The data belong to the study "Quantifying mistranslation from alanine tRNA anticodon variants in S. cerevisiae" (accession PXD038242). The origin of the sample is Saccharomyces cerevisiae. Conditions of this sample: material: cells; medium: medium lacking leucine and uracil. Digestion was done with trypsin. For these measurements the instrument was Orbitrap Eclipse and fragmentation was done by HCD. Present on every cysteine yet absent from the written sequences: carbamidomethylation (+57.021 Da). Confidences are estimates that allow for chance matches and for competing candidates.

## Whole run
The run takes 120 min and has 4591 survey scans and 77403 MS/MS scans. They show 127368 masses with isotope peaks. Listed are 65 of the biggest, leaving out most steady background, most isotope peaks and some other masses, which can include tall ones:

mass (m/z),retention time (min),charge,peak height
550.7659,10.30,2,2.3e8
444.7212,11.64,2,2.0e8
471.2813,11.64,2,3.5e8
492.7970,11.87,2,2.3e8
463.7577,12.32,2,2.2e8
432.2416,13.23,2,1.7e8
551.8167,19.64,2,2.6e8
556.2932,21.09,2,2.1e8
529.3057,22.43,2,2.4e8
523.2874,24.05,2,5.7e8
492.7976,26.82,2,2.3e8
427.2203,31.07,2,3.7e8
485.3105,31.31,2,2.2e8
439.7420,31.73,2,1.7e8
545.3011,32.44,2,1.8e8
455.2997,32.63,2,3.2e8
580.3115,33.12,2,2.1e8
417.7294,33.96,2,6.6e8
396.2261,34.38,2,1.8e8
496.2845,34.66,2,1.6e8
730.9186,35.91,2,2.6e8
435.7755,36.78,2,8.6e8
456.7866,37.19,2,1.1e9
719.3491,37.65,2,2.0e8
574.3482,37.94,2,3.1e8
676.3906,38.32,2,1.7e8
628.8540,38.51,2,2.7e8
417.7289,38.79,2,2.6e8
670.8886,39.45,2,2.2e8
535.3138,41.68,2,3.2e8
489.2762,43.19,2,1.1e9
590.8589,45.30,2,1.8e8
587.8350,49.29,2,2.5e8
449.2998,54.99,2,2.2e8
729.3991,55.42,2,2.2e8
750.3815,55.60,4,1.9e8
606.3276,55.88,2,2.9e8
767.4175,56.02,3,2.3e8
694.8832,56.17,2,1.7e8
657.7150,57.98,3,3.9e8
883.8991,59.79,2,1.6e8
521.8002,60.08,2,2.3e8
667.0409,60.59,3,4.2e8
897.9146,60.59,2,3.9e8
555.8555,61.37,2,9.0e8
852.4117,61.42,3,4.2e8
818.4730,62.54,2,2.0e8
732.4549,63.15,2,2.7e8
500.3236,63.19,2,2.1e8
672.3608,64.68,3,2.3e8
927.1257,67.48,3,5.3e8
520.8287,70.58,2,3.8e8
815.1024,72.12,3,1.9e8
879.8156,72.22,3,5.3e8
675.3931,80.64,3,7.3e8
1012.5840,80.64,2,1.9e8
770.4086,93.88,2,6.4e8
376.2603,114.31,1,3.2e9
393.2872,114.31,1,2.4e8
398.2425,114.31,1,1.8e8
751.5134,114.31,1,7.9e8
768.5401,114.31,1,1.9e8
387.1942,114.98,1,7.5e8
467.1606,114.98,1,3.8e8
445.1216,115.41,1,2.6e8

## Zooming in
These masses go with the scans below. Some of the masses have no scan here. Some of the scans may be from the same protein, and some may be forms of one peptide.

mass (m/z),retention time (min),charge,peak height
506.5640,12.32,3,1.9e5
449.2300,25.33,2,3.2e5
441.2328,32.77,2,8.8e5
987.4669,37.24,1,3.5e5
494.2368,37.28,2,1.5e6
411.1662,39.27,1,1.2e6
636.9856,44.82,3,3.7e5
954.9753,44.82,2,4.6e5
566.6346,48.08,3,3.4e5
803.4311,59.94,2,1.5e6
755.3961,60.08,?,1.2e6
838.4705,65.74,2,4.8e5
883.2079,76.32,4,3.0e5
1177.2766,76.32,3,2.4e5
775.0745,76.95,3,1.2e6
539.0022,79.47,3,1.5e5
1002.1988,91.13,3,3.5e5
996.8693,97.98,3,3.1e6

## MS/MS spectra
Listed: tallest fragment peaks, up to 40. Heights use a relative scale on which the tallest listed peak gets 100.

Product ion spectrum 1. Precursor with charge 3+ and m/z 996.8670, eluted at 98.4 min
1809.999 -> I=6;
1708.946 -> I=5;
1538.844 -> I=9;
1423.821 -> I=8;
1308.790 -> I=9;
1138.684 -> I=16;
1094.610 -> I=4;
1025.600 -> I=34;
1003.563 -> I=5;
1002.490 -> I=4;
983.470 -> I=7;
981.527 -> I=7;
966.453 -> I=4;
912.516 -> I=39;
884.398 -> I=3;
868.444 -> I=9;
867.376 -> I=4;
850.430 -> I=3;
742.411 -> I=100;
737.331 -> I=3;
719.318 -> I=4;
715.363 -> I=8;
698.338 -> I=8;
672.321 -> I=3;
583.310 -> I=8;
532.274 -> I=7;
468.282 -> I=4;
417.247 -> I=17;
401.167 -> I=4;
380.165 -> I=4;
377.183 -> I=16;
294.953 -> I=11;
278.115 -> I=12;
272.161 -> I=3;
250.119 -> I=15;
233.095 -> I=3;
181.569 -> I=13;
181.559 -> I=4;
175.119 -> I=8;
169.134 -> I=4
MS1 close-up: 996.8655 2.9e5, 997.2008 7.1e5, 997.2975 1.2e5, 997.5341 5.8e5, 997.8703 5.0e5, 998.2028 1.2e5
Sequence: NYVQTMFVPVTK(ac)DDK(ac)LLK(ac)PLDLER
Confidence in the match: highly likely, 90%
Source protein: ERAD-associated E3 ubiquitin-protein ligase DOA10 (SSM4, P40318)
Peak identities:
y1	175.119
TM internal	233.095
a2	250.119
TK(ac) internal	272.161
b2	278.115
b3	377.183
TMF internal	380.165
K(ac)DD internal	401.167
y3	417.247
PVTK(ac) internal	468.282
y4	532.274
PVTK(ac)D internal	583.310
PVTK(ac)DD internal	698.338
b6-H2O	719.318
b6	737.331
y6	742.411
b7-NH3	867.376
b7	884.398
y7	912.516
b8	983.470
y16²⁺	1003.563
y8	1025.600
y9	1138.684
y10	1308.790
y11	1423.821
y12	1538.844
y13	1708.946
y14	1809.999

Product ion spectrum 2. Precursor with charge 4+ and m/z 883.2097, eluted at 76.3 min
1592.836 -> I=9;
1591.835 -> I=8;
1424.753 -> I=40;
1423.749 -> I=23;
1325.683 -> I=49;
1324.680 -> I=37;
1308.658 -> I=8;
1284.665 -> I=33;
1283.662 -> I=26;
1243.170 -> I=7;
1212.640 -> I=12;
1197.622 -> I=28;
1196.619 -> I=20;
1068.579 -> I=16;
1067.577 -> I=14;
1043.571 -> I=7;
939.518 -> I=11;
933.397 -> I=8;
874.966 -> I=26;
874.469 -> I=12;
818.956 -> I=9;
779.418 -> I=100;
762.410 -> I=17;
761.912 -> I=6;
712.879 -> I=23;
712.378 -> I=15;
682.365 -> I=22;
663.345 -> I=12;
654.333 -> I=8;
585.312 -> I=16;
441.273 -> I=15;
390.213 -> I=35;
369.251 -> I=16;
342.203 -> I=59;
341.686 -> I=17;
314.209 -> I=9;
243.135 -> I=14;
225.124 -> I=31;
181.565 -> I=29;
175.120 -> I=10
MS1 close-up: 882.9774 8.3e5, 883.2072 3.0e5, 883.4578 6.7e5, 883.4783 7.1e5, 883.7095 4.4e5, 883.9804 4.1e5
Sequence: AQNEFDDLIAAQQNAINRPNAPVFIPPPAQNR
Confidence in the match: about even, 60%
Source protein: ERAD-associated E3 ubiquitin-protein ligase DOA10 (SSM4, P40318), if the peptide is right
Peak identities:
y1	175.120
y6²⁺	341.686
DLI internal	342.203
LIAA internal	369.251
y7²⁺	390.213
y5	585.312
y6	682.365
y7	779.418
b8	933.397
y19²⁺	1043.571

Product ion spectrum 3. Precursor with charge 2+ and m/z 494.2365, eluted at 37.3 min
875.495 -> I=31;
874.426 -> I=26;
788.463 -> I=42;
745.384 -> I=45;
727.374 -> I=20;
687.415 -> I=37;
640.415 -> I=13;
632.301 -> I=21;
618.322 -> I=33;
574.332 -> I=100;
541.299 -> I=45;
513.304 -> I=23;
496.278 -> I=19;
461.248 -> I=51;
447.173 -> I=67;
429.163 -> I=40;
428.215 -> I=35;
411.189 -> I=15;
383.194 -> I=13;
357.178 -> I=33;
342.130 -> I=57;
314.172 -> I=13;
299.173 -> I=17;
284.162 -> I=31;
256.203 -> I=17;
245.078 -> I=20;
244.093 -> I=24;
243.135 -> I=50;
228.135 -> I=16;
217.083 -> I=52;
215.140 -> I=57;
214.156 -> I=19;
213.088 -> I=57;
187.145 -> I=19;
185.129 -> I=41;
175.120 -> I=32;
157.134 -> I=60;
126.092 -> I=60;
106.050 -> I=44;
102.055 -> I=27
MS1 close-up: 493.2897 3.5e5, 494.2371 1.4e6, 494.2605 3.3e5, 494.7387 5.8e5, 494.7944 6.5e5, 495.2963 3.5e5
Sequence: ALENLPDES
Confidence in the match: almost certain, 99%
Source protein: ERAD-associated E3 ubiquitin-protein ligase DOA10 (SSM4, P40318)
Peak identities:
immonium E	102.055
y1	106.050
a2	157.134
b2	185.129
y2-H2O	217.083
b3	314.172
PDE internal	342.130
LEN internal	357.178
b4-NH3	411.189
b4	428.215
y4-H2O	429.163
y4	447.173
a5	513.304
b5	541.299
Looks chimeric with: LSTILTANR (2+, m/z 494.80): y1 175.120, y4 461.248, y5 574.332, y6 687.415, y7 788.463, y8 875.495

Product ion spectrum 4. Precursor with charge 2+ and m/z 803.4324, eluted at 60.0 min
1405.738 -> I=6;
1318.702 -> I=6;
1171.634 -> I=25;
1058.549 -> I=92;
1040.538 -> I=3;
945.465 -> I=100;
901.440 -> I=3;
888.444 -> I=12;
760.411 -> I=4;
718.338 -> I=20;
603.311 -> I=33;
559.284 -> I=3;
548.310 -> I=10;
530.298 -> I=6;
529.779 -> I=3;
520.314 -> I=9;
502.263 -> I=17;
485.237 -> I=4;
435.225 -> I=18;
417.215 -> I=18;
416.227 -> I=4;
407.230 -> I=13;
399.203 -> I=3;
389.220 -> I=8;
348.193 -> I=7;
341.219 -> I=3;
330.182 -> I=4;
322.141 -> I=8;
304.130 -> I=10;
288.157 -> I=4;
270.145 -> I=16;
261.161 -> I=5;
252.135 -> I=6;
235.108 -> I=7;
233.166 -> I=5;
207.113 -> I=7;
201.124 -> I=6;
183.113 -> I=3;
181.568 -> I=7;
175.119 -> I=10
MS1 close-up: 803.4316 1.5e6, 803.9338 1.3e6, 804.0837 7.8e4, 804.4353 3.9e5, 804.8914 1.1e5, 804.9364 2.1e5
Sequence: LSSFILGK(ac)DTPTER
Confidence in the match: almost certain, 99%
Source protein: ERAD-associated E3 ubiquitin-protein ligase DOA10 (SSM4, P40318)
Peak identities:
y1	175.119
b2-H2O	183.113
b2	201.124
SF-CO internal	207.113
FI-CO internal	233.166
SF internal	235.108
FI internal	261.161
b3-H2O	270.145
b3	288.157
SSF-H2O internal	304.130
SSF internal	322.141
SFI-H2O internal	330.182
LGK(ac) internal	341.219
SFI internal	348.193
a4	407.230
b4-H2O	417.215
b4	435.225
y4-NH3	485.237
y4	502.263
a5	520.314
y9²⁺	529.779
b5-H2O	530.298
b5	548.310
y5	603.311
y6	718.338
y7	888.444
y8	945.465
y9-H2O	1040.538
y9	1058.549
y10	1171.634
y11	1318.702
y12	1405.738

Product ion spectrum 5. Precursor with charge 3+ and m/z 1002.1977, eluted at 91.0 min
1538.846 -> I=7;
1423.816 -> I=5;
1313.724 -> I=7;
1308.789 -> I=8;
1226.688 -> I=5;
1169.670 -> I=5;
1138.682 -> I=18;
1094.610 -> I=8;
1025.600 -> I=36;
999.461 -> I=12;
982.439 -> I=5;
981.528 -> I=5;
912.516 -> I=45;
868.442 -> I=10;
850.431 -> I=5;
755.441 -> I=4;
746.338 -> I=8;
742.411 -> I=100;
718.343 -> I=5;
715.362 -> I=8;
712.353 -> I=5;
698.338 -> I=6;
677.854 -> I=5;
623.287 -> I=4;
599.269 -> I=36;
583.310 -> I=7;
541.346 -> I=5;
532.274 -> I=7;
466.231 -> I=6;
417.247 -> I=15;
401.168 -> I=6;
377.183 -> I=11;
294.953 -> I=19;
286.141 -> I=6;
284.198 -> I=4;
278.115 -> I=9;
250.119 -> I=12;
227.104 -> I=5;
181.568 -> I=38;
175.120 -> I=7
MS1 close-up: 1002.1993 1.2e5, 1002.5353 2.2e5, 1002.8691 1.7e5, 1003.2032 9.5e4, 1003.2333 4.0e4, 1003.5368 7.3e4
Against scan 1, the neutral mass is about 15.99 Da heavier. Recurring here: that scan's y4, y6, y7, y8, y9, y10, y11 and y12. Moved by the same mass: that scan's b8 to 999.461.
Sequence: NYVQTM(ox)FVPVTK(ac)DDK(ac)LLK(ac)PLDLER
Confidence in the match: highly likely, 90%
Source protein: ERAD-associated E3 ubiquitin-protein ligase DOA10 (SSM4, P40318)
Peak identities:
y1	175.120
a2	250.119
b2	278.115
K(ac)L internal	284.198
K(ac)D internal	286.141
b3	377.183
K(ac)DD internal	401.168
y3	417.247
y4	532.274
PVTK(ac)D internal	583.310
PVTK(ac)DD internal	698.338
y6	742.411
y7	912.516
b8-NH3	982.439
b8	999.461
y8	1025.600
y9	1138.682
y10	1308.789
y11	1423.816
y12	1538.846

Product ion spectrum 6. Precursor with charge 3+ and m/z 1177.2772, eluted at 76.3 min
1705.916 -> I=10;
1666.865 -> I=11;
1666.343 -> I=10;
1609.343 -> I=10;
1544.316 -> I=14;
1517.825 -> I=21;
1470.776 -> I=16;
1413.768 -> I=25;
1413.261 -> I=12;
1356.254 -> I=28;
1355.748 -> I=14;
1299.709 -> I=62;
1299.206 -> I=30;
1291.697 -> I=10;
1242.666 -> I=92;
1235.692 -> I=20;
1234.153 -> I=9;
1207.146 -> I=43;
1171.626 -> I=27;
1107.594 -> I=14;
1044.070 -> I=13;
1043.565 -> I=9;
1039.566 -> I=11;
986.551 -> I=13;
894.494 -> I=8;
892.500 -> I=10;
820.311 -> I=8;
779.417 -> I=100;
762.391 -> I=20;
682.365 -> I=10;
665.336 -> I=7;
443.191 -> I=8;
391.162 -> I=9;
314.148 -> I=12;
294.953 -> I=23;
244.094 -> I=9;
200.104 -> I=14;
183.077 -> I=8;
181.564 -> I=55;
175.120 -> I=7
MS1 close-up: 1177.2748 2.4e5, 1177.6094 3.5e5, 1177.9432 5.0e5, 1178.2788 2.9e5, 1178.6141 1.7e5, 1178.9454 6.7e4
Sequence: AQNEFDDLIAAQQNAINRPNAPVFIPPPAQNR
Confidence in the match: almost certain, 99%
Source protein: ERAD-associated E3 ubiquitin-protein ligase DOA10 (SSM4, P40318)
Peak identities:
y1	175.120
b2-NH3	183.077
b2	200.104
NE internal	244.094
b3	314.148
NEF internal	391.162
b4	443.191
y6-NH3	665.336
y6	682.365
y7-NH3	762.391
y7	779.417
b7	820.311
y8	892.500
y16²⁺	894.494
y18²⁺	986.551
y9	1039.566
y19²⁺	1043.565
y19²⁺+i	1044.070
y20²⁺	1107.594
y21²⁺	1171.626
y22²⁺	1207.146
y23-NH3²⁺	1234.153
y11	1235.692
y23²⁺	1242.666
y24²⁺	1299.206
y24²⁺+i	1299.709
y25²⁺	1355.748
y25²⁺+i	1356.254
y26²⁺	1413.261
y26²⁺+i	1413.768
y27²⁺	1470.776
y14	1517.825
y28²⁺	1544.316

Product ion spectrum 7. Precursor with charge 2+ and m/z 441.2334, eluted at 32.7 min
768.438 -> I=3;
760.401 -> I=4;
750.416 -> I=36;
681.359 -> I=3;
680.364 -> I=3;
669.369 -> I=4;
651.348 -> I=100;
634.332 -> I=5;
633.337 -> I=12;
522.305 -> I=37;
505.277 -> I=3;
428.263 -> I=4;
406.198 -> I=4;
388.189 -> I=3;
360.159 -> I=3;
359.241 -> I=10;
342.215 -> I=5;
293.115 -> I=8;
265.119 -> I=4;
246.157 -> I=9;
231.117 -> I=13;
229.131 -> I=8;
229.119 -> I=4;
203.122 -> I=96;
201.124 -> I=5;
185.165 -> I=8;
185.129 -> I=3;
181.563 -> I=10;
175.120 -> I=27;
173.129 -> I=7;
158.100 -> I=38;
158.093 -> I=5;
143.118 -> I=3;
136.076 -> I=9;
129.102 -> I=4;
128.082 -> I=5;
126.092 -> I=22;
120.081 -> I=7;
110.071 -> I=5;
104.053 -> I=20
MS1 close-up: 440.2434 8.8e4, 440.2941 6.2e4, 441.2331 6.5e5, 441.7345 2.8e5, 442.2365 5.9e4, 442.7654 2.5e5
Sequence: MVEYLAR
Confidence in the match: almost certain, 99%
Source protein: ERAD-associated E3 ubiquitin-protein ligase DOA10 (SSM4, P40318)
Peak identities:
immonium M	104.053
immonium Y	136.076
y1-NH3	158.093
y1	175.120
LA internal	185.129
VE-CO internal	201.124
a2	203.122
VE internal	229.119
y2-NH3	229.131
b2	231.117
y2	246.157
EY-CO internal	265.119
EY internal	293.115
y3-NH3	342.215
y3	359.241
b3	360.159
EYL-H2O internal	388.189
EYL internal	406.198
y4-NH3	505.277
y4	522.305
y5-H2O	633.337
y5	651.348
y6	750.416

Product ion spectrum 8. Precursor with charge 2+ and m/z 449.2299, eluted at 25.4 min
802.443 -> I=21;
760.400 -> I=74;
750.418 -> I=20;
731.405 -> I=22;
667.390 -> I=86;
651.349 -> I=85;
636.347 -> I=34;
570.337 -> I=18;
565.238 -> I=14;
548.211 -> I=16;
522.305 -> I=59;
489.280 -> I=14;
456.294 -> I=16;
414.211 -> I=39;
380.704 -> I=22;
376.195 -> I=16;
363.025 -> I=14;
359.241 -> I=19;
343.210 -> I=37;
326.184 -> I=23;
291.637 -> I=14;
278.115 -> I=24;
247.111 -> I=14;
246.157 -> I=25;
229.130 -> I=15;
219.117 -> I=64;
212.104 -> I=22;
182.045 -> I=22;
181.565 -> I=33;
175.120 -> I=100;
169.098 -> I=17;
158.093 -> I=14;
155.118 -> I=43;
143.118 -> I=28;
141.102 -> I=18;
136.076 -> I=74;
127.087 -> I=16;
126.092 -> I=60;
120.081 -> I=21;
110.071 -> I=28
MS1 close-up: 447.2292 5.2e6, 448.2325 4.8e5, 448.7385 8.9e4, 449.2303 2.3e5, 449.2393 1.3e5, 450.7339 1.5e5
Relative to scan 7, this peptide measures about 15.99 Da heavier. Shared peaks include scan 7's y1, y2, y3, y4, y5 and y6. Shifted by that mass: scan 7's b2 to 247.111.
Sequence: M(ox)VEYLAR
Confidence in the match: almost certain, 99%
Source protein: ERAD-associated E3 ubiquitin-protein ligase DOA10 (SSM4, P40318)
Peak identities:
immonium Y	136.076
y1-NH3	158.093
y1	175.120
a2	219.117
y2-NH3	229.130
y2	246.157
b2	247.111
y3	359.241
y4	522.305
y5	651.349
y6	750.418

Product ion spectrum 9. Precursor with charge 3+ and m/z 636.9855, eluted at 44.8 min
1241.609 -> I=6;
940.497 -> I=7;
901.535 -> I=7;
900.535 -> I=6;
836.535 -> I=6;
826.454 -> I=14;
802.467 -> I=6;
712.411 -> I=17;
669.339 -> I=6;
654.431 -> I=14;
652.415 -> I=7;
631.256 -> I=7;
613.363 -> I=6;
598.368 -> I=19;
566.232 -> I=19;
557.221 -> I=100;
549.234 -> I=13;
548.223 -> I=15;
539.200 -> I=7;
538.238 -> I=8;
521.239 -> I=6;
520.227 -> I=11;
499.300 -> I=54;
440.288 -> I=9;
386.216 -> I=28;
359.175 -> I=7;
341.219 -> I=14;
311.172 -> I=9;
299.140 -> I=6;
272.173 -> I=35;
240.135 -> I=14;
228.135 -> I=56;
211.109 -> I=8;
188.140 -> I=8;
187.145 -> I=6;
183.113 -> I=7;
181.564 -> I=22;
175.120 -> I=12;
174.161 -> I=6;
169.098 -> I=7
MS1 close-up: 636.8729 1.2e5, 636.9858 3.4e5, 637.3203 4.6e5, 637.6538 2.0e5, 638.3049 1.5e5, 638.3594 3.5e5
Sequence: LNMPAAAADNNNNVINPR
Confidence in the match: almost certain, 99%
Source protein: ERAD-associated E3 ubiquitin-protein ligase DOA10 (SSM4, P40318)
Peak identities:
PA internal	169.098
y1	175.120
b2-NH3	211.109
b2	228.135
PAA internal	240.135
y2	272.173
PAAA internal	311.172
b3	359.175
y3	386.216
y4	499.300
y5	598.368
b7	669.339
y6	712.411
y7	826.454
y8	940.497

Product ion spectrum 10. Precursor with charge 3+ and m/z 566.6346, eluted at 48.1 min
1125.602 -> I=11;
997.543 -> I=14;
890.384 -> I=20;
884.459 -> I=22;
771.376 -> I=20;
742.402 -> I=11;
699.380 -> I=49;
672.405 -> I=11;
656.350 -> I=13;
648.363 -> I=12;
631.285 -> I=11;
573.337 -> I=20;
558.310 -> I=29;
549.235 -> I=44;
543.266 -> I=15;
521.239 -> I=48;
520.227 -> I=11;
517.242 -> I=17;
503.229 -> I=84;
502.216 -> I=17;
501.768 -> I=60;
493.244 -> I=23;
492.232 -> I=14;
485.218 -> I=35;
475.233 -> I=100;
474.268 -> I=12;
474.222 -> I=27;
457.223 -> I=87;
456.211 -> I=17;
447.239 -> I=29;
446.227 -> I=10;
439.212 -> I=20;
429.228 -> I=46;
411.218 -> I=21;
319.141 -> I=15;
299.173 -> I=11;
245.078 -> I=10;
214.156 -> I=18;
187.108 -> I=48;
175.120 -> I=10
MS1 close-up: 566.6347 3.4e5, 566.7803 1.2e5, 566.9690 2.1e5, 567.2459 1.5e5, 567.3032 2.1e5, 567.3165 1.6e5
Sequence: DVSTK(ac)QIIDISHGSR
Confidence in the match: almost certain, 99%
Source protein: ERAD-associated E3 ubiquitin-protein ligase DOA10 (SSM4, P40318)
Peak identities:
y1	175.120
a2	187.108
y4-NH3	439.212
y5	543.266
y11²⁺	648.363
y6	656.350
y13²⁺	742.402
y7	771.376
y8	884.459
y9	997.543
y10	1125.602

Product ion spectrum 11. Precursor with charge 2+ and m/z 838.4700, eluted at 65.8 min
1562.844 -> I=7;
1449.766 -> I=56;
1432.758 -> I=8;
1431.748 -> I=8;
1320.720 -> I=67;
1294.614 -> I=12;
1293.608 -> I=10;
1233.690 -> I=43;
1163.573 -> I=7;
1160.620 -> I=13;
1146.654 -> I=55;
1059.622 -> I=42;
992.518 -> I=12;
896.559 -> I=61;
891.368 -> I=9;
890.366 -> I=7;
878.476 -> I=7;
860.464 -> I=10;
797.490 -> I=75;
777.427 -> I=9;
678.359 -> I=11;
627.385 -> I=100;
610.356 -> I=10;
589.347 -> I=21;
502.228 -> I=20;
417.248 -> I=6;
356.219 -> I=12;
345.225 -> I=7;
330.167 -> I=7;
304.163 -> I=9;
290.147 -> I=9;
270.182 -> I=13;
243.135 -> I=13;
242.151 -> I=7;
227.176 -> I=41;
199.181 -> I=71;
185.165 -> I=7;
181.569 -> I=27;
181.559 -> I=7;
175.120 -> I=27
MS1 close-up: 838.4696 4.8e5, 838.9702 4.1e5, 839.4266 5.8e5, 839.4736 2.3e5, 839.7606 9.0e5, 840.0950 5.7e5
Sequence: ILESSSYVK(ac)PLLER
Confidence in the match: almost certain, 99%
Source protein: ERAD-associated E3 ubiquitin-protein ligase DOA10 (SSM4, P40318)
Peak identities:
y1	175.120
a2	199.181
b2	227.176
LE internal	243.135
VK(ac) internal	270.182
y2	304.163
LES internal	330.167
b3	356.219
y3	417.248
y5-NH3	610.356
y5	627.385
y6	797.490
y7	896.559
y8	1059.622
y9	1146.654
y10	1233.690
y11	1320.720
y12-H2O	1431.748
y12-H2O+i	1432.758
y12	1449.766
y13	1562.844

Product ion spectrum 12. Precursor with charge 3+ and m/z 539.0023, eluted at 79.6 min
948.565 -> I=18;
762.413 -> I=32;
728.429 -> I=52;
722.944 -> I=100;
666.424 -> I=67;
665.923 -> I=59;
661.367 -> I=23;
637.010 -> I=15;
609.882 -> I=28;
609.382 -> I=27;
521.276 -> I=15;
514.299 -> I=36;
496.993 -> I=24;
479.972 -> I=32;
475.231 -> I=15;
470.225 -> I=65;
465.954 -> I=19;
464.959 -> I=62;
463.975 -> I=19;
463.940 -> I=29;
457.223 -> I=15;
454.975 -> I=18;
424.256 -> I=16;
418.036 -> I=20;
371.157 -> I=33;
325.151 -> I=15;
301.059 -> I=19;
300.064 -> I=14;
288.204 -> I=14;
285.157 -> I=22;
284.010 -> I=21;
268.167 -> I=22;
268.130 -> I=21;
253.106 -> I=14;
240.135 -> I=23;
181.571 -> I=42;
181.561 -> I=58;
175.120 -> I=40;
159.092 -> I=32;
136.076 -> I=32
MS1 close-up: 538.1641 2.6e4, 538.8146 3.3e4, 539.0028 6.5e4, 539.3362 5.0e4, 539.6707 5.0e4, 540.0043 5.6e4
Sequence: K(ac)NIIRPGVLFFIR
Confidence in the match: almost certain, 98%
Source protein: ERAD-associated E3 ubiquitin-protein ligase DOA10 (SSM4, P40318)
Peak identities:
y1	175.120
b2-NH3	268.130
b2	285.157
y2	288.204
y10²⁺	609.382
y10²⁺+i	609.882
y11²⁺	665.923
y11²⁺+i	666.424
y12²⁺	722.944
y8	948.565

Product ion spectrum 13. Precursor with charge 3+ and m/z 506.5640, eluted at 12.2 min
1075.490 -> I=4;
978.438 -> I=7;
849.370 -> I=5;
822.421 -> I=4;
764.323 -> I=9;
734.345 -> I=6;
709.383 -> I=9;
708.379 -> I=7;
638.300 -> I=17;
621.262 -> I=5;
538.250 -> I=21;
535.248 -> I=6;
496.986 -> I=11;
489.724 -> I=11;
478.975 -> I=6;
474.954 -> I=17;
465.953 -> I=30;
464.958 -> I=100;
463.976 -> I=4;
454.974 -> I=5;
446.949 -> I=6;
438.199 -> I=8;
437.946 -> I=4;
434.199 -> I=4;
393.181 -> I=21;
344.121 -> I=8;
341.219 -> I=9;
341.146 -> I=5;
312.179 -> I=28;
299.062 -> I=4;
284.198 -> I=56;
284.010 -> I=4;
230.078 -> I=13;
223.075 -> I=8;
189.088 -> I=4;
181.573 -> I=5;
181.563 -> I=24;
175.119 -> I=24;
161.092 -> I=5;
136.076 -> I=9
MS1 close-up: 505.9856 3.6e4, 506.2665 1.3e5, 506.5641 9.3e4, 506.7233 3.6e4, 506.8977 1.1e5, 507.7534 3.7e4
Sequence: NDNVPPQDPNDHR
Confidence in the match: almost certain, 99%
Source protein: ERAD-associated E3 ubiquitin-protein ligase DOA10 (SSM4, P40318)
Peak identities:
y1	175.119
b2	230.078
y2	312.179
PQD internal	341.146
b3	344.121
PPQD internal	438.199
y8²⁺	489.724
PPQDP internal	535.248
y9²⁺	538.250
y5	638.300
y8	978.438
y9	1075.490

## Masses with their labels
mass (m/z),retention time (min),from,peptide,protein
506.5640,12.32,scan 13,NDNVPPQDPNDHR,SSM4
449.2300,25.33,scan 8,M(ox)VEYLAR,SSM4
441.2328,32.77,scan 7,MVEYLAR,SSM4
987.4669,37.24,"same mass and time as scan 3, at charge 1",ALENLPDES,SSM4
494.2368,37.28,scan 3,ALENLPDES,SSM4
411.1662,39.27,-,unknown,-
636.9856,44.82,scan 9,LNMPAAAADNNNNVINPR,SSM4
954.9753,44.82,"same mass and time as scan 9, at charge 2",LNMPAAAADNNNNVINPR,SSM4
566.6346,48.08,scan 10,DVSTK(ac)QIIDISHGSR,SSM4
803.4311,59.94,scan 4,LSSFILGK(ac)DTPTER,SSM4
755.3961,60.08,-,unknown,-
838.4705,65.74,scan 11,ILESSSYVK(ac)PLLER,SSM4
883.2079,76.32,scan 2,AQNEFDDLIAAQQNAINRPNAPVFIPPPAQNR (uncertain),"SSM4, if the peptide is right"
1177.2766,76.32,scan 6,AQNEFDDLIAAQQNAINRPNAPVFIPPPAQNR,SSM4
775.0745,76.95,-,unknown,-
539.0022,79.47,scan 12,K(ac)NIIRPGVLFFIR,SSM4
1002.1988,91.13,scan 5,NYVQTM(ox)FVPVTK(ac)DDK(ac)LLK(ac)PLDLER,SSM4
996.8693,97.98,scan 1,NYVQTMFVPVTK(ac)DDK(ac)LLK(ac)PLDLER,SSM4

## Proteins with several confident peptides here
- Scans 1, 3, 4, 5, 6, 7, 8, 9, 10, 11, 12 and 13: 10 peptides of ERAD-associated E3 ubiquitin-protein ligase DOA10 (SSM4, P40318). These scans cover residues 261-267, 284-314, 398-429, 698-710, 796-809, 824-837, 904-927, 1236-1250 and 1311-1319 of its 1319 residues. Scan 2 may belong here too.